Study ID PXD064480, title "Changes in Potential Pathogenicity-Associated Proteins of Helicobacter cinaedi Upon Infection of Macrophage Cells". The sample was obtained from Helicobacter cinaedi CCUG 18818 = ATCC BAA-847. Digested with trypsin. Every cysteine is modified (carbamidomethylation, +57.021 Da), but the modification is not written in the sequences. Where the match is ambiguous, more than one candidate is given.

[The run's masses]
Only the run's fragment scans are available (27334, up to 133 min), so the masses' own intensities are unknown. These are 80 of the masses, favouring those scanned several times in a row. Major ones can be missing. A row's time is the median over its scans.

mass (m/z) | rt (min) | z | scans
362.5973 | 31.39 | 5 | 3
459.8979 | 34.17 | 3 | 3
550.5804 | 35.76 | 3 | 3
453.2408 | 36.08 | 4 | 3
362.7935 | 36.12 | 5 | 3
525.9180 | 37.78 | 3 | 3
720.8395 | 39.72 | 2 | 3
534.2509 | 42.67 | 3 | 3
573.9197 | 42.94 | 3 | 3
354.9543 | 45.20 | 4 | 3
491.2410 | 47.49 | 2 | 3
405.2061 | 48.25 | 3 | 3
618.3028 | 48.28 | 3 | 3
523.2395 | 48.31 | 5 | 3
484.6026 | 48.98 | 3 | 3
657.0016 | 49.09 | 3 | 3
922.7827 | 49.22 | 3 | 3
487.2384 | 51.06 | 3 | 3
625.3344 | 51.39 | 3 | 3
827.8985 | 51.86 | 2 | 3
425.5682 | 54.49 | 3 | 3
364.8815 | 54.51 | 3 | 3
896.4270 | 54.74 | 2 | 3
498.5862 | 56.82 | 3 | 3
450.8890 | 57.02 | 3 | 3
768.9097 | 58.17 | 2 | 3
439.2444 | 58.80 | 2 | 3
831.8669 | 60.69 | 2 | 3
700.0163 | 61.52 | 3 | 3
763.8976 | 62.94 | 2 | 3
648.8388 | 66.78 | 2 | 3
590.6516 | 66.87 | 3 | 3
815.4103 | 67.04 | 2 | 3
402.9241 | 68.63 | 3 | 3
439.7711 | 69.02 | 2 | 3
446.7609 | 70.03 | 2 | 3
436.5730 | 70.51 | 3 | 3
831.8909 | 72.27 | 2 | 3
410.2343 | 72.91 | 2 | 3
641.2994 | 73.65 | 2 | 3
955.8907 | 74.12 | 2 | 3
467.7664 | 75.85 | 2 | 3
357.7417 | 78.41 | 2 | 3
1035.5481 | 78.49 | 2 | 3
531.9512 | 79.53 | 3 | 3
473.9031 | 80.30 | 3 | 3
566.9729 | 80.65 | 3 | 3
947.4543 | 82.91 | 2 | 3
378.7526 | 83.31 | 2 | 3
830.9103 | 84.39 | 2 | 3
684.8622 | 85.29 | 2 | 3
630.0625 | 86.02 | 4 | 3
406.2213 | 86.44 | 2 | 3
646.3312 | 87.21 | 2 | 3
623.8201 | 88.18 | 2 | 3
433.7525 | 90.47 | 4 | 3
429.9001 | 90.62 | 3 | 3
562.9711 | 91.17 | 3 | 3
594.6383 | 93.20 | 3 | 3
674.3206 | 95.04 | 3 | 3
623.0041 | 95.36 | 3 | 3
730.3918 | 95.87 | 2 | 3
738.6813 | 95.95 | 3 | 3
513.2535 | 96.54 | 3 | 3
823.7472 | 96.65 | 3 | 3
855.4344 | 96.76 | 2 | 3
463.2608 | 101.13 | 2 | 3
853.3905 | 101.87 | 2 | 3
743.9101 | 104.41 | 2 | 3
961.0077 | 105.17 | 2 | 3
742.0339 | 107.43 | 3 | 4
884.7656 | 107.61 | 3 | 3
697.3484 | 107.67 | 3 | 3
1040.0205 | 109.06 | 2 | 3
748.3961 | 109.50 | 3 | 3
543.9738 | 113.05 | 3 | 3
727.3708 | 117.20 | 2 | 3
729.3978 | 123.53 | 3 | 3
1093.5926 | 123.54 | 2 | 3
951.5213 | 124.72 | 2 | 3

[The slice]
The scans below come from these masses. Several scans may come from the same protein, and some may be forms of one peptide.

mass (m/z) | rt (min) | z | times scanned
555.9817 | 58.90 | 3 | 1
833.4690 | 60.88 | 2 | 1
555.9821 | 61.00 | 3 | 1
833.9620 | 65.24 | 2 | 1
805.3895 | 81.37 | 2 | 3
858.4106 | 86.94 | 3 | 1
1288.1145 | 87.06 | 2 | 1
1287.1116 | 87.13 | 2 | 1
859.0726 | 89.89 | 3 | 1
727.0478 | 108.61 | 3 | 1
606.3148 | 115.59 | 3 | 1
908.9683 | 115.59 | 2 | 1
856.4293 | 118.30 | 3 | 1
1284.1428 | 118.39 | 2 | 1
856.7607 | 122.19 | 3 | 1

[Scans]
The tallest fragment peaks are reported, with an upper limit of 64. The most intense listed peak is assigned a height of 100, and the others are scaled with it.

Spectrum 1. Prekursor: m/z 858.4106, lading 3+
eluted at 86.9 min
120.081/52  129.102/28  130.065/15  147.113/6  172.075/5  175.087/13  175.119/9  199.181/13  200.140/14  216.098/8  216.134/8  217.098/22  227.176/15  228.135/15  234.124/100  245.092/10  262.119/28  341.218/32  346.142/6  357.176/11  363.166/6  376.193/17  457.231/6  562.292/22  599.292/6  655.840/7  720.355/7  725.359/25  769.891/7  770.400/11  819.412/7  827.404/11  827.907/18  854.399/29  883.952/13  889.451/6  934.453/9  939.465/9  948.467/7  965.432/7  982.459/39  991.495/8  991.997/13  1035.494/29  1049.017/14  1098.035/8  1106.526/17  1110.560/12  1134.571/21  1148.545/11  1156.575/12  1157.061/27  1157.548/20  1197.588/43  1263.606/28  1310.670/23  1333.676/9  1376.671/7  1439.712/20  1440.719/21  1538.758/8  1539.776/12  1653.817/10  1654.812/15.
Fragment assignments:
y1 +R	175.119
y3 +SN	376.193
y5 +SV	562.292
y6 +Y	725.359
y7 +E	854.399
y8 +Q	982.459
y9 +K	1110.560
y10 +S	1197.588
y10^2	599.292
y11 +I	1310.670
y11^2	655.840
y12 +E	1439.712
y12^2	720.355
y13^2 +V	769.891
y14 +D	1653.817
y14^2	827.404
y15^2 +L	883.952
y17^2 +SQ	991.495
b2 +NF	262.119
b3 +T	363.166
y8-17	965.432
y16-17^2	939.465
b2-17	245.092
b3-17	346.142
a2	234.124
internal-SQ	216.098
internal-SK	216.134
internal-QLD	357.176
internal-LDVE	457.231
Imm-F	120.081
y13^2 iso1	770.400
y14^2 iso1	827.907
y17^2 iso1	991.997
y12 iso1	1440.719
y14 iso1	1654.812
Peptide call: NFTDNSQLDVEISKQEYSVSNR
Reliability: firm
From: Alkanesulfonate monooxygenase (HCBAA847_2293, A0AAI8QI79)

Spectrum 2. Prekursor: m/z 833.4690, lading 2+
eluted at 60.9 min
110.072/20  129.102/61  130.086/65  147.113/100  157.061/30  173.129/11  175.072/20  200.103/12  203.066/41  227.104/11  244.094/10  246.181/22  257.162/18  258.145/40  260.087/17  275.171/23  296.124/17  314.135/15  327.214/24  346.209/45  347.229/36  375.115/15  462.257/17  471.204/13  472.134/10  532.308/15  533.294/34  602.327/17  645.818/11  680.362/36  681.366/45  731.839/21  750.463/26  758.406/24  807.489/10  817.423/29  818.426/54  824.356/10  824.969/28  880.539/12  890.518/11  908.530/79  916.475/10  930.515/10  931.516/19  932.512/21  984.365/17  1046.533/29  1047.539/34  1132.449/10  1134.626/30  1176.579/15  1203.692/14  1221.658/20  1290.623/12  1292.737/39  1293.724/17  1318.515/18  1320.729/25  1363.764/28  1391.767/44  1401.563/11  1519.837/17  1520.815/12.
Fragment assignments:
y1 +K	147.113
y2 +Q	275.171
y3 +A	346.209
y5 +SV	532.308
y7 +PE	758.406
y9 +GT	916.475
b3 +GLR	327.214
b7	750.463
b8 +G	807.489
b9 +T	908.530
b11 +PE	1134.626
b12 +S	1221.658
b13 +V	1320.729
b14 +A	1391.767
b15 +Q	1519.837
y1-18	129.102
y1-17	130.086
y2-18	257.162
y2-17	258.145
b9-18	890.518
b12-18^2	602.327
a9	880.539
a13	1292.737
a14	1363.764
internal-AQ	200.103
internal-PE	227.104
internal-PES-18	296.124
internal-PES	314.135
Peptide call: GLRPNLVGTPESVAQK
Reliability: firm
From: Alkanesulfonate monooxygenase (HCBAA847_2293, A0AAI8QI79)

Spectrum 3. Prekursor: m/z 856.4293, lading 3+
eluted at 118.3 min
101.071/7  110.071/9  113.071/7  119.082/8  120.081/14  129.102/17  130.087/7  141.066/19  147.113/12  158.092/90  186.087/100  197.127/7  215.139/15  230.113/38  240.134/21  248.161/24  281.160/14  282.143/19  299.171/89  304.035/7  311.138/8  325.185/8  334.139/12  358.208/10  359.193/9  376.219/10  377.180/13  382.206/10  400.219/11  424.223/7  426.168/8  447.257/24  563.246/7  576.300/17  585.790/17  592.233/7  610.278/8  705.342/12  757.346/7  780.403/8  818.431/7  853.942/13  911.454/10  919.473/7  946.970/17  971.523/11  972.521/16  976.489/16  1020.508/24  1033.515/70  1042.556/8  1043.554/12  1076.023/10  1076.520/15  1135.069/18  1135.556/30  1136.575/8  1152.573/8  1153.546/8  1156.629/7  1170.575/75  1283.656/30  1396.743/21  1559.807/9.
Fragment assignments:
y1 +K	147.113
y2 +T	248.161
y3 +Q	376.219
y4 +A	447.257
y5 +E	576.300
y6 +E	705.342
y7 +L	818.431
y8 +T	919.473
y9 +G	976.489
y10 +G	1033.515
y11 +H	1170.575
y11^2	585.790
y12 +L	1283.656
y13 +L	1396.743
y14 +Y	1559.807
y14^2	780.403
y15^2 +F	853.942
y16^2 +D	911.454
y17^2 +A	946.970
y18^2 +F	1020.508
y20^2 +TQ	1135.069
b2 +NA	186.087
b3 +I	299.171
b4 +T	400.219
y1-18	129.102
y1-17	130.087
y3-18	358.208
y3-17	359.193
y11-18	1152.573
y19-17^2	1076.023
b3-18	281.160
b3-17	282.143
b4-18	382.206
a2	158.092
internal-IT-18	197.127
internal-IT	215.139
internal-TQ	230.113
internal-FY	311.138
internal-FAD	334.139
internal-TQF	377.180
internal-FYL	424.223
internal-DFY	426.168
Imm-Q	101.071
Imm-H	110.071
Imm-F	120.081
y19-17^2 iso1	1076.520
Peptide call: NAITQFADFYLLHGGTLEEAQTK
Reliability: firm
From: Alkanesulfonate monooxygenase (HCBAA847_2293, A0AAI8QI79)

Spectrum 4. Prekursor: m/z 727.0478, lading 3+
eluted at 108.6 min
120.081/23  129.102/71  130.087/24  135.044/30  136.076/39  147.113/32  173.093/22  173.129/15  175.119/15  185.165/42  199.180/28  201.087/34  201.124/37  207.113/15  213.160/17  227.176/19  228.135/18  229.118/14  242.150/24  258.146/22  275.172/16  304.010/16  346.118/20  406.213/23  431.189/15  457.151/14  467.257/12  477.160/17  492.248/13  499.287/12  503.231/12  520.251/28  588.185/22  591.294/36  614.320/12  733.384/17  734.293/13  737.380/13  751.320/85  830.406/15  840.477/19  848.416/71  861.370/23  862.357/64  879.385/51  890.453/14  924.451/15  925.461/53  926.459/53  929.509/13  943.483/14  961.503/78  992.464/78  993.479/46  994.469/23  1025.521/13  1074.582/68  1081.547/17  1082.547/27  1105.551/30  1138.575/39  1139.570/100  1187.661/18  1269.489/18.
Fragment assignments:
y1 +K	147.113
y2 +Q	275.172
y3 +M	406.213
y4 +N	520.251
y5 +A	591.294
y6 +C	751.320
y7 +Q	879.385
y8 +I	992.464
y9 +I	1105.551
b4	492.248
b7 +AGL	733.384
b8 +D	848.416
b9 +L	961.503
b10 +L	1074.582
b11 +I	1187.661
y1-18	129.102
y1-17	130.087
y2-17	258.146
y4-17	503.231
y6-17	734.293
y7-17	862.357
b8-18	830.406
b9-18	943.483
a2	207.113
internal-EA-28	173.093
internal-LL-28	199.180
internal-EA	201.087
internal-LD-28	201.124
internal-LL	227.176
internal-LD	229.118
internal-IQ	242.150
internal-CAN	346.118
internal-CANM	477.160
Imm-Y	136.076
Peptide call: AYKEAGLDLLIIQCANMQK
Reliability: firm
From: Alkanesulfonate monooxygenase (HCBAA847_2293, A0AAI8QI79)

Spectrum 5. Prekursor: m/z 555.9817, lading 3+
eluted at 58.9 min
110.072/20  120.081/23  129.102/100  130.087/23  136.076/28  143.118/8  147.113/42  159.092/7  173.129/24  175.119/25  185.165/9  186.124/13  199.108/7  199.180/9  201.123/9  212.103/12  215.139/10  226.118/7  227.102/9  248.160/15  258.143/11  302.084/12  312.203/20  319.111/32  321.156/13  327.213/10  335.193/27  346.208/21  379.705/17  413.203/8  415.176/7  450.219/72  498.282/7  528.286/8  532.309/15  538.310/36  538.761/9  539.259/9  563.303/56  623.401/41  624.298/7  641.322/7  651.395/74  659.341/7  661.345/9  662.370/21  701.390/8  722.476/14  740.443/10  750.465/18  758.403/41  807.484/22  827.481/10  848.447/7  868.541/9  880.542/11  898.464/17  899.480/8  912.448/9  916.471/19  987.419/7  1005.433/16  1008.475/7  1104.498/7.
The same neutral mass as scan 2, at another charge, but 2 min earlier. The peaks in common include that scan's b3, b7, b8, y1, y3, y5, y7 and y9.
Fragment assignments:
y1 +K	147.113
y3 +AQ	346.208
y5 +SV	532.309
y6 +E	661.345
y7 +P	758.403
y7^2	379.705
y9 +GT	916.471
b3 +GLR	327.213
b5 +PN	538.310
b6 +L	651.395
b7 +V	750.465
b8 +G	807.484
y1-18	129.102
y1-17	130.087
y2-17	258.143
y9-18	898.464
a2	143.118
a6	623.401
internal-PESV	413.203
Peptide call: GLRPNLVGTPESVAQK
Reliability: firm
From: Alkanesulfonate monooxygenase (HCBAA847_2293, A0AAI8QI79)

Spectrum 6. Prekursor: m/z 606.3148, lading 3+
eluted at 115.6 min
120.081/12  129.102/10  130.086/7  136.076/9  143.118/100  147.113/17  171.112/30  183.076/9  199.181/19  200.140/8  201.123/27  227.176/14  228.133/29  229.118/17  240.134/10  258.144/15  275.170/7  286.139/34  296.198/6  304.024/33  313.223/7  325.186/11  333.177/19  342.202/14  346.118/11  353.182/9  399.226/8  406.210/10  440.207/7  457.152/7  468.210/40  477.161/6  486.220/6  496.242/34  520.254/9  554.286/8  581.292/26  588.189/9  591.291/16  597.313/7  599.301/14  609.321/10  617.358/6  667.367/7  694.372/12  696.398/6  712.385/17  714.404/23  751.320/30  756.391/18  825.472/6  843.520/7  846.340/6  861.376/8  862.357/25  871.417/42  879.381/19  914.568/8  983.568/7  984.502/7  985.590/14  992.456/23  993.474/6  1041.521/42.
Against scan 4, this peptide measures about 362.20 Da lighter. Shared peaks include scan 4's y1, y2, y3, y4, y5, y6, y7 and y8. Shifted by that mass: scan 4's b8 to 486.220 (b5 here), b9 to 599.301 (b6 here), b10 to 712.385 (b7 here), b11 to 825.472 (b8 here).
Fragment assignments:
y1 +K	147.113
y2 +Q	275.170
y3 +M	406.210
y4 +N	520.254
y5 +A	591.291
y6 +C	751.320
y7 +Q	879.381
y8 +I	992.456
b5	486.220
b6 +L	599.301
b7 +L	712.385
b8 +I	825.472
y1-18	129.102
y1-17	130.086
y2-17	258.144
y7-17	862.357
b2-18	183.076
b4-18	353.182
b5-18	468.210
b6-18	581.292
b7-18	694.372
internal-GLD	286.139
internal-LDL	342.202
internal-CAN	346.118
Peptide call: EAGLDLLIIQCANMQK
Reliability: firm
From: Alkanesulfonate monooxygenase (HCBAA847_2293, A0AAI8QI79)

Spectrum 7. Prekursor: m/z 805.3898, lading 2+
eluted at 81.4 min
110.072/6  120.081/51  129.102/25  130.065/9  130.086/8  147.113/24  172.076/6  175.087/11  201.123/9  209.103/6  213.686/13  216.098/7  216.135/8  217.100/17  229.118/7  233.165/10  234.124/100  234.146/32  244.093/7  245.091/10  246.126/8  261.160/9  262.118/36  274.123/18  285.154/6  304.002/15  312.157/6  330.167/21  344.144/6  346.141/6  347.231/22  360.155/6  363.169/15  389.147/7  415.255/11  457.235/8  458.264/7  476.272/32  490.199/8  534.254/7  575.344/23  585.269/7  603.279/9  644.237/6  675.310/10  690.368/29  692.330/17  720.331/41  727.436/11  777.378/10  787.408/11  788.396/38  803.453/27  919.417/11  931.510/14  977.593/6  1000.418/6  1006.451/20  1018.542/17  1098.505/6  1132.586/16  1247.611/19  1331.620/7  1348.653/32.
Relative to scan 1, this peptide measures about 963.44 Da lighter. The peaks in common include scan 1's b2 and b3. Shifted by that mass: scan 1's y9 to 147.113 (y1 here), y10 to 234.146 (y2 here), y11 to 347.231 (y3 here), y12 to 476.272 (y4 here), y14 to 690.368 (y6 here).
Fragment assignments:
y1 +K	147.113
y2 +S	234.146
y3 +I	347.231
y4 +E	476.272
y5 +V	575.344
y6 +D	690.368
y7 +L	803.453
y8 +Q	931.510
y9 +S	1018.542
y10 +N	1132.586
y11 +D	1247.611
y12 +T	1348.653
b2 +NF	262.118
b3 +T	363.169
y1-18	129.102
y1-17	130.086
y2-18	216.135
y4-18	458.264
y12-17	1331.620
b2-17	245.091
b3-17	346.141
a2	234.124
internal-IS	201.123
internal-SQ	216.098
internal-LD	229.118
internal-EIS-18	312.157
internal-EIS	330.167
internal-DVE	344.144
Imm-F	120.081
Peptide call: NFTDNSQLDVEISK
Reliability: firm
From: Alkanesulfonate monooxygenase (HCBAA847_2293, A0AAI8QI79)

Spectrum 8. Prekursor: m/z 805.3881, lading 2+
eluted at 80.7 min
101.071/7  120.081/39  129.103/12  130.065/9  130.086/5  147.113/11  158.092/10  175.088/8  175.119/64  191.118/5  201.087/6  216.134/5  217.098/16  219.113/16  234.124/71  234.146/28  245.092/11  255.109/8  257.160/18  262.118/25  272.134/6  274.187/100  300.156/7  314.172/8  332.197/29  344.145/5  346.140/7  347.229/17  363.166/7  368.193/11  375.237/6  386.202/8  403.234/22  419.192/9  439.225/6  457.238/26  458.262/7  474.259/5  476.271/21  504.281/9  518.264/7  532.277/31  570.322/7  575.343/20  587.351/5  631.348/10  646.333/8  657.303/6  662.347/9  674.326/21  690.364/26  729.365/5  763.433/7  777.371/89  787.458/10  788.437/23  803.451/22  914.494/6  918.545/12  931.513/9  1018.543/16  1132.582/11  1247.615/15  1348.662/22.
Same precursor as scan 7. The peaks in common include that scan's y5, y6, y7, y8, y9, y10, y11 and y12.
Fragment assignments:
y1 +K	147.113
y2 +S	234.146
y3 +I	347.229
y4 +E	476.271
y5 +V	575.343
y6 +D	690.364
y7 +L	803.451
y8 +Q	931.513
y9 +S	1018.543
y10 +N	1132.582
y11 +D	1247.615
y12 +T	1348.662
b2 +NF	262.118
b3 +T	363.166
y1-18	129.103
y1-17	130.086
y2-18	216.134
y4-18	458.262
y8-17	914.494
b2-17	245.092
b3-17	346.140
a2	234.124
internal-DVE	344.145
Imm-Q	101.071
Imm-F	120.081
Peptide call: NFTDNSQLDVEISK
Reliability: firm
From: Alkanesulfonate monooxygenase (HCBAA847_2293, A0AAI8QI79)

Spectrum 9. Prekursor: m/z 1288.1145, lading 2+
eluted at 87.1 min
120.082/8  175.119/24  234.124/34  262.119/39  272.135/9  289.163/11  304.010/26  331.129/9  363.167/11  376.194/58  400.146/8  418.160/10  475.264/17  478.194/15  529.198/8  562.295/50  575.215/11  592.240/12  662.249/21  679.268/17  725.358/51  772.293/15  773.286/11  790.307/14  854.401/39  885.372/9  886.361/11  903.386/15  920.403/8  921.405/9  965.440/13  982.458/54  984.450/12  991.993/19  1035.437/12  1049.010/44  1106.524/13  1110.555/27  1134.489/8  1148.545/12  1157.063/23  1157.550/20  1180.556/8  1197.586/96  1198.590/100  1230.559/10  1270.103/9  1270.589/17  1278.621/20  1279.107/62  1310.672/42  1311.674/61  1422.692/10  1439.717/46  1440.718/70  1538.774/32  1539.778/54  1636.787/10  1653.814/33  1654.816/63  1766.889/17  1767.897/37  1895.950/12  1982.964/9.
Fragment assignments:
y1 +R	175.119
y2 +N	289.163
y3 +S	376.194
y4 +V	475.264
y5 +S	562.295
y6 +Y	725.358
y7 +E	854.401
y8 +Q	982.458
y9 +K	1110.555
y10 +S	1197.586
y11 +I	1310.672
y12 +E	1439.717
y13 +V	1538.774
y14 +D	1653.814
y15 +L	1766.889
b2 +NF	262.119
b3 +T	363.167
b4 +D	478.194
b5 +N	592.240
b6 +S	679.268
b8 +QL	920.403
b9 +D	1035.437
y2-17	272.135
y8-17	965.440
y10-17	1180.556
y12-17	1422.692
y14-17	1636.787
b5-17	575.215
b7-17	790.307
b8-17	903.386
a2	234.124
internal-TDNS	418.160
Imm-F	120.082
b8 iso1	921.405
y10 iso1	1198.590
y11 iso1	1311.674
y12 iso1	1440.718
y13 iso1	1539.778
y14 iso1	1654.816
y15 iso1	1767.897
Peptide call: NFTDNSQLDVEISKQEYSVSNR with an M+2 precursor
Reliability: tentative
Runners-up: NFTDNSQ[Deamidated]LDVEISKQEYSVSNR with an M+1 precursor - tentative
From: Alkanesulfonate monooxygenase (HCBAA847_2293, A0AAI8QI79)

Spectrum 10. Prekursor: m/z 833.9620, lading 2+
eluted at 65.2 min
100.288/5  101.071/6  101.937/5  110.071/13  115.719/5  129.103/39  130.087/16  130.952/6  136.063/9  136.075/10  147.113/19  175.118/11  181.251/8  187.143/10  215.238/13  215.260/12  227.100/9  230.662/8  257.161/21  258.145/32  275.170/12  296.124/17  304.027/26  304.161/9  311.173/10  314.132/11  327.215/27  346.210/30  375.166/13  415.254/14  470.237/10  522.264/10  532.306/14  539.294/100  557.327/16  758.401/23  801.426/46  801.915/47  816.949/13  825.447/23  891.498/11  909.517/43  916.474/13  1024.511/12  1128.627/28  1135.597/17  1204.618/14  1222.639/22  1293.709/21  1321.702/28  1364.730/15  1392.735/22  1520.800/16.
Against scan 2, the neutral mass is about 0.99 Da heavier. Recurring here: scan 2's b3, y1, y2, y3, y5, y7 and y9. Moved by the same mass: scan 2's b9 to 909.517, b11 to 1135.597, b12 to 1222.639, b13 to 1321.702, b14 to 1392.735.
Fragment assignments:
y1 +K	147.113
y2 +Q	275.170
y3 +A	346.210
y5 +SV	532.306
y7 +PE	758.401
y9 +GT	916.474
y11 +LV	1128.627
b3 +GLR	327.215
b5 +PN[Deamidated]	539.294
b9	909.517
b11 +PE	1135.597
b12 +S	1222.639
b13 +V	1321.702
b14 +A	1392.735
b15 +Q	1520.800
y1-18	129.103
y1-17	130.087
y2-18	257.161
y2-17	258.145
b5-17	522.264
b9-18	891.498
b12-18	1204.618
a13	1293.709
prec-17^2	825.447
internal-PE	227.100
internal-PES-18	296.124
internal-PES	314.132
Imm-Q	101.071
Peptide call: GLRPN[Deamidated]LVGTPESVAQK
Reliability: firm
From: Alkanesulfonate monooxygenase (HCBAA847_2293, A0AAI8QI79)

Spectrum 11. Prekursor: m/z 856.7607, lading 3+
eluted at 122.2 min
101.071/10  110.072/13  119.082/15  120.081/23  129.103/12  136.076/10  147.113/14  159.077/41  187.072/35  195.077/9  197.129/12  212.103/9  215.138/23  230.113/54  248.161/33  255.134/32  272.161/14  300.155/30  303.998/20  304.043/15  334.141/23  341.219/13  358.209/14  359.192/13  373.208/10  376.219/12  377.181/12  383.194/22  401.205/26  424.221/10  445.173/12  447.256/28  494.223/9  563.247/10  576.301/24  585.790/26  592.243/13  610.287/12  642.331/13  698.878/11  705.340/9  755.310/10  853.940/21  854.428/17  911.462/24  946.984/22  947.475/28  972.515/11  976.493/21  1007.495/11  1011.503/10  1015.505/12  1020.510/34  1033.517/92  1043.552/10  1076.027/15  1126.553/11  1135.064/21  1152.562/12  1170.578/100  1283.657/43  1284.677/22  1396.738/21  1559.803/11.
Against scan 3, this peptide measures about 0.99 Da heavier. The peaks in common include that scan's y12, y13, y14, y15^2, y16^2, y17^2, y18^2 and y20^2. Shifted by that mass: scan 3's b4 to 401.205.
Fragment assignments:
y1 +K	147.113
y2 +T	248.161
y3 +Q	376.219
y4 +A	447.256
y5 +E	576.301
y6 +E	705.340
y9 +GTL	976.493
y10 +G	1033.517
y11 +H	1170.578
y11^2	585.790
y12 +L	1283.657
y12^2	642.331
y13 +L	1396.738
y13^2	698.878
y14 +Y	1559.803
y15^2 +F	853.940
y16^2 +D	911.462
y17^2 +A	946.984
y18^2 +F	1020.510
y20^2 +TQ	1135.064
b2 +N[Deamidated]A	187.072
b3 +I	300.155
b4 +T	401.205
y1-18	129.103
y3-18	358.209
y3-17	359.192
y10-18	1015.505
y11-18	1152.562
y18-18^2	1011.503
y19-17^2	1076.027
y20-17^2	1126.553
b4-18	383.194
a2	159.077
a3	272.161
a4	373.208
internal-IT-18	197.129
internal-TQ-18	212.103
internal-IT	215.138
internal-TQ	230.113
internal-FAD	334.141
internal-TQF	377.181
internal-FYL	424.221
Imm-Q	101.071
Imm-H	110.072
Imm-F	120.081
Imm-Y	136.076
Peptide call: N[Deamidated]AITQFADFYLLHGGTLEEAQTK
Reliability: good
From: Alkanesulfonate monooxygenase (HCBAA847_2293, A0AAI8QI79)

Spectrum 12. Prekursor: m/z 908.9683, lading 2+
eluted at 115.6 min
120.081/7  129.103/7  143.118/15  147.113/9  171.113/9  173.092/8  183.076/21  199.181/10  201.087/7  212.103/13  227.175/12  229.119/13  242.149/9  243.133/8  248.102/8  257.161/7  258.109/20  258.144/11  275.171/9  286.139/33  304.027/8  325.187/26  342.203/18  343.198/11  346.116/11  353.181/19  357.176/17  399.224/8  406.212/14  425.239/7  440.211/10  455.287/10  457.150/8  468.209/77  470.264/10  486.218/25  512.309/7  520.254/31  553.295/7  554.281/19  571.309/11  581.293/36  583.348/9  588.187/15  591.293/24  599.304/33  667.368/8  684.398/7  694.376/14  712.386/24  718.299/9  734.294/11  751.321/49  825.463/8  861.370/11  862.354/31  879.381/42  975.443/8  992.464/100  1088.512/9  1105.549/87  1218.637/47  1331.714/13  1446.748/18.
The same neutral mass as scan 6, at another charge and at about the same time. Shared peaks include scan 6's y1, y2, y3, y4, y5, y6, y7 and y8.
Fragment assignments:
y1 +K	147.113
y2 +Q	275.171
y3 +M	406.212
y4 +N	520.254
y5 +A	591.293
y6 +C	751.321
y7 +Q	879.381
y8 +I	992.464
y9 +I	1105.549
y10 +L	1218.637
y11 +L	1331.714
y12 +D	1446.748
b2 +EA	201.087
b3 +G	258.109
b5 +LD	486.218
b6 +L	599.304
b7 +L	712.386
b8 +I	825.463
y1-18	129.103
y2-18	257.161
y2-17	258.144
y6-17	734.294
y7-17	862.354
y8-17	975.443
y9-17	1088.512
b2-18	183.076
b4-18	353.181
b5-18	468.209
b6-18	581.293
b7-18	694.376
a2	173.092
a6	571.309
internal-GL-28	143.118
internal-GL	171.113
internal-LL-28	199.181
internal-LL	227.175
internal-LD	229.119
internal-IQ	242.149
internal-GLD	286.139
internal-LDL	342.203
internal-CAN	346.116
internal-AGLD	357.176
internal-GLDL	399.224
internal-LDLL	455.287
Peptide call: EAGLDLLIIQCANMQK
Reliability: firm
From: Alkanesulfonate monooxygenase (HCBAA847_2293, A0AAI8QI79)

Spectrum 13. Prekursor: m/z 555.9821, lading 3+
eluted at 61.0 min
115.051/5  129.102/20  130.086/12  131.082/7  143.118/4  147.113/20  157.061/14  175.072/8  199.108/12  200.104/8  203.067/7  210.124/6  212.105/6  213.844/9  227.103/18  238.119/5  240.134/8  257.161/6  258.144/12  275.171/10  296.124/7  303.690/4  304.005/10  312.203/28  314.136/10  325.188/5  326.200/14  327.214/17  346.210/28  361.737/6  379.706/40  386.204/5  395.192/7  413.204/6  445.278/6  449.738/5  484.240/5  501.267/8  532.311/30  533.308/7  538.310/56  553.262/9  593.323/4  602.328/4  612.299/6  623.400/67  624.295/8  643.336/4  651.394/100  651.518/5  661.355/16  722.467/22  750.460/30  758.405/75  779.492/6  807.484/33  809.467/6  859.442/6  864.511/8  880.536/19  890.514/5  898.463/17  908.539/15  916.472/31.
The same neutral mass as scan 2, in a different charge state and at about the same time. The peaks in common include scan 2's b8, b9, y1, y2, y3, y5, y7 and y9.
Fragment assignments:
y1 +K	147.113
y2 +Q	275.171
y3 +A	346.210
y4 +V	445.278
y5 +S	532.311
y6 +E	661.355
y7 +P	758.405
y7^2	379.706
y8 +T	859.442
y9 +G	916.472
b3 +GLR	327.214
b5 +PN	538.310
b6 +L	651.394
b6^2	326.200
b7 +V	750.460
b8 +G	807.484
b9 +T	908.539
y1-18	129.102
y1-17	130.086
y2-18	257.161
y2-17	258.144
y6-18	643.336
y9-18	898.463
y9-18^2	449.738
b9-18	890.514
b12-18^2	602.328
a2	143.118
a6	623.400
a7	722.467
a8	779.492
a9	880.536
internal-TP	199.108
internal-AQ	200.104
internal-PN	212.105
internal-PE	227.103
internal-PES-18	296.124
internal-PES	314.136
internal-PNL	325.188
internal-SVAQ	386.204
internal-PESV	413.204
internal-PESVA	484.240
internal-PESVAQ	612.299
Peptide call: GLRPNLVGTPESVAQK
Reliability: firm
From: Alkanesulfonate monooxygenase (HCBAA847_2293, A0AAI8QI79)

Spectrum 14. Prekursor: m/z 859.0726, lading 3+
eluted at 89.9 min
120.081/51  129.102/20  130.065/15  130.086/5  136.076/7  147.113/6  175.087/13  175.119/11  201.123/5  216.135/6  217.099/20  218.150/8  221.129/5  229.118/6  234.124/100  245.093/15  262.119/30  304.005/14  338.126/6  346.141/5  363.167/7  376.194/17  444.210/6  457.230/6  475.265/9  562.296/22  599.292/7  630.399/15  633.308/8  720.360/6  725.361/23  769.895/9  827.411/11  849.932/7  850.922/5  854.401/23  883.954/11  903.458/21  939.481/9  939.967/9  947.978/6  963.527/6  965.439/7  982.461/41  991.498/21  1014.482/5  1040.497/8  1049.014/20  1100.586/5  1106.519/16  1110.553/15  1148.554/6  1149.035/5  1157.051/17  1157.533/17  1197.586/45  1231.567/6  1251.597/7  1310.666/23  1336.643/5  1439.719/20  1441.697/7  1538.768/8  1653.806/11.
Fragment assignments:
y1 +R	175.119
y3 +SN	376.194
y4 +V	475.265
y5 +S	562.296
y6 +Y	725.361
y7 +E	854.401
y8 +Q	982.461
y9 +K	1110.553
y10 +S	1197.586
y10^2	599.292
y11 +I	1310.666
y12 +E	1439.719
y12^2	720.360
y13 +V	1538.768
y13^2	769.895
y14 +D	1653.806
y14^2	827.411
y15^2 +L	883.954
y16^2 +Q	947.978
y17^2 +S	991.498
y18^2 +N[Deamidated]	1049.014
y19^2 +D	1106.519
y20^2 +T	1157.051
b2 +NF	262.119
b3 +T	363.167
y8-17	965.439
y18-17^2	1040.497
b2-17	245.093
b3-17	346.141
a2	234.124
internal-IS	201.123
internal-SK	216.135
internal-LD	229.118
internal-N[Deamidated]SQL	444.210
internal-LDVE	457.230
Imm-F	120.081
Imm-Y	136.076
Peptide call: NFTDN[Deamidated]SQLDVEISKQEYSVSNR with an M+1 precursor
Reliability: good
From: Alkanesulfonate monooxygenase (HCBAA847_2293, A0AAI8QI79)

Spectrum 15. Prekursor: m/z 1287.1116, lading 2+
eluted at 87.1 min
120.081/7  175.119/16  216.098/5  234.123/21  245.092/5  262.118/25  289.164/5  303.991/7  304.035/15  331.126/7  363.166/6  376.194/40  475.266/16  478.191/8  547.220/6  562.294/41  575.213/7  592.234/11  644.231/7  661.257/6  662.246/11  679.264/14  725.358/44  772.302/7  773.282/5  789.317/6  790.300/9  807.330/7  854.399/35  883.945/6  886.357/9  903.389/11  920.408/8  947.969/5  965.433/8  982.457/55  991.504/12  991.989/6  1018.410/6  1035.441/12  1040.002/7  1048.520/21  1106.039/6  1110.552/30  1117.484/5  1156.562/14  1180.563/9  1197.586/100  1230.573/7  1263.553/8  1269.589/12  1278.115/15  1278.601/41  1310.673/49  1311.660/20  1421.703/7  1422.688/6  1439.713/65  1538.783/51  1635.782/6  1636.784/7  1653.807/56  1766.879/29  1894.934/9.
The same neutral mass as scan 1, at another charge and at about the same time. Shared peaks include scan 1's y8, y9, y10, y11, y12, y14, y15^2 and y17^2.
Fragment assignments:
y1 +R	175.119
y2 +N	289.164
y3 +S	376.194
y4 +V	475.266
y5 +S	562.294
y6 +Y	725.358
y7 +E	854.399
y8 +Q	982.457
y9 +K	1110.552
y10 +S	1197.586
y11 +I	1310.673
y12 +E	1439.713
y13 +V	1538.783
y14 +D	1653.807
y15 +L	1766.879
y15^2	883.945
y16 +Q	1894.934
y16^2	947.969
y17^2 +S	991.504
y18^2 +N	1048.520
y19^2 +D	1106.039
y20^2 +T	1156.562
b2 +NF	262.118
b3 +T	363.166
b4 +D	478.191
b5 +N	592.234
b6 +S	679.264
b7 +Q	807.330
b8 +L	920.408
b9 +D	1035.441
b11 +VE	1263.553
y8-17	965.433
y10-17	1180.563
y12-18	1421.703
y12-17	1422.688
y14-18	1635.782
y14-17	1636.784
y18-17^2	1040.002
b2-17	245.092
b5-17	575.213
b6-18	661.257
b6-17	662.246
b7-18	789.317
b7-17	790.300
b8-17	903.389
b9-17	1018.410
b10-17	1117.484
a2	234.123
prec-18^2	1278.115
prec-17^2	1278.601
internal-SQ	216.098
internal-TDN	331.126
Imm-F	120.081
Peptide call: NFTDNSQLDVEISKQEYSVSNR
Reliability: firm
From: Alkanesulfonate monooxygenase (HCBAA847_2293, A0AAI8QI79)

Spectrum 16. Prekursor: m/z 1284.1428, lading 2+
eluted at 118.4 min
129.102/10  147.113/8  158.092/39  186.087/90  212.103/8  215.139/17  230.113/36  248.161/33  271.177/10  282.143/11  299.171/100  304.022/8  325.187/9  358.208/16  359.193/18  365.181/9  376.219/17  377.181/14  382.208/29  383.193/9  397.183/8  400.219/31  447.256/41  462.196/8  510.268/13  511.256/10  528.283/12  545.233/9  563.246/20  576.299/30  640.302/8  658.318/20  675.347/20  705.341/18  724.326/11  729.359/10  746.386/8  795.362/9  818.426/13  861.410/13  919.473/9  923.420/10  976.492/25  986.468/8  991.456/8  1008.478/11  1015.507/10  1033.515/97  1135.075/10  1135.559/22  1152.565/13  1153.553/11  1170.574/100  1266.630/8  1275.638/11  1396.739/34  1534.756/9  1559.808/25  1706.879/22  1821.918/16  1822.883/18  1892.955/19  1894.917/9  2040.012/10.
Same neutral mass as scan 3, at another charge and at about the same time. The peaks in common include that scan's y6, y7, y8, y9, y10, y11, y13 and y14.
Fragment assignments:
y1 +K	147.113
y2 +T	248.161
y3 +Q	376.219
y4 +A	447.256
y5 +E	576.299
y6 +E	705.341
y7 +L	818.426
y8 +T	919.473
y9 +G	976.492
y10 +G	1033.515
y11 +H	1170.574
y13 +LL	1396.739
y14 +Y	1559.808
y15 +F	1706.879
y17 +AD	1892.955
y18 +F	2040.012
b2 +NA	186.087
b3 +I	299.171
b4 +T	400.219
b5 +Q	528.283
b6 +F	675.347
b7 +A	746.386
b8 +D	861.410
b9 +F	1008.478
b13	1534.756
y1-18	129.102
y3-18	358.208
y3-17	359.193
y10-18	1015.507
y11-18	1152.565
b3-17	282.143
b4-18	382.208
b4-17	383.193
b5-18	510.268
b5-17	511.256
b6-17	658.318
b7-17	729.359
b9-17	991.456
a2	158.092
a3	271.177
prec-17^2	1275.638
internal-TQ-18	212.103
internal-IT	215.139
internal-TQ	230.113
internal-TQF	377.181
internal-QFAD	462.196
Peptide call: NAITQFADFYLLHGGTLEEAQTK
Reliability: firm
From: Alkanesulfonate monooxygenase (HCBAA847_2293, A0AAI8QI79)

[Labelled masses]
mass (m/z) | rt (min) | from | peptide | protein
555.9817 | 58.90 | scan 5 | GLRPNLVGTPESVAQK | Alkanesulfonate monooxygenase (A0AAI8QI79)
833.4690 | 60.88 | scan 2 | GLRPNLVGTPESVAQK | Alkanesulfonate monooxygenase (A0AAI8QI79)
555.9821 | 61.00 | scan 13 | GLRPNLVGTPESVAQK | Alkanesulfonate monooxygenase (A0AAI8QI79)
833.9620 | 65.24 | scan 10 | GLRPN[Deamidated]LVGTPESVAQK | Alkanesulfonate monooxygenase (A0AAI8QI79)
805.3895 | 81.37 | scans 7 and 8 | NFTDNSQLDVEISK | Alkanesulfonate monooxygenase (A0AAI8QI79)
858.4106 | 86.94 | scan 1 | NFTDNSQLDVEISKQEYSVSNR | Alkanesulfonate monooxygenase (A0AAI8QI79)
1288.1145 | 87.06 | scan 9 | NFTDNSQLDVEISKQEYSVSNR with an M+2 precursor (uncertain) | Alkanesulfonate monooxygenase (A0AAI8QI79)
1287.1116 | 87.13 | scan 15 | NFTDNSQLDVEISKQEYSVSNR | Alkanesulfonate monooxygenase (A0AAI8QI79)
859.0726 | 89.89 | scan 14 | NFTDN[Deamidated]SQLDVEISKQEYSVSNR with an M+1 precursor | Alkanesulfonate monooxygenase (A0AAI8QI79)
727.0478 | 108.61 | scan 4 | AYKEAGLDLLIIQCANMQK | Alkanesulfonate monooxygenase (A0AAI8QI79)
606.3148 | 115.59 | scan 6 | EAGLDLLIIQCANMQK | Alkanesulfonate monooxygenase (A0AAI8QI79)
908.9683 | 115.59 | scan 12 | EAGLDLLIIQCANMQK | Alkanesulfonate monooxygenase (A0AAI8QI79)
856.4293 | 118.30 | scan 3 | NAITQFADFYLLHGGTLEEAQTK | Alkanesulfonate monooxygenase (A0AAI8QI79)
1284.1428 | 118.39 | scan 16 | NAITQFADFYLLHGGTLEEAQTK | Alkanesulfonate monooxygenase (A0AAI8QI79)
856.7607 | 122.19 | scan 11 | N[Deamidated]AITQFADFYLLHGGTLEEAQTK | Alkanesulfonate monooxygenase (A0AAI8QI79)

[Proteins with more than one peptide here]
- Scans 1, 2, 3, 4, 5, 6, 7, 8, 9, 10, 11, 12, 13, 14, 15 and 16: 6 peptides of Alkanesulfonate monooxygenase (HCBAA847_2293, A0AAI8QI79). These scans cover residues 190-212, 268-305 and 308-326 of its 340 residues.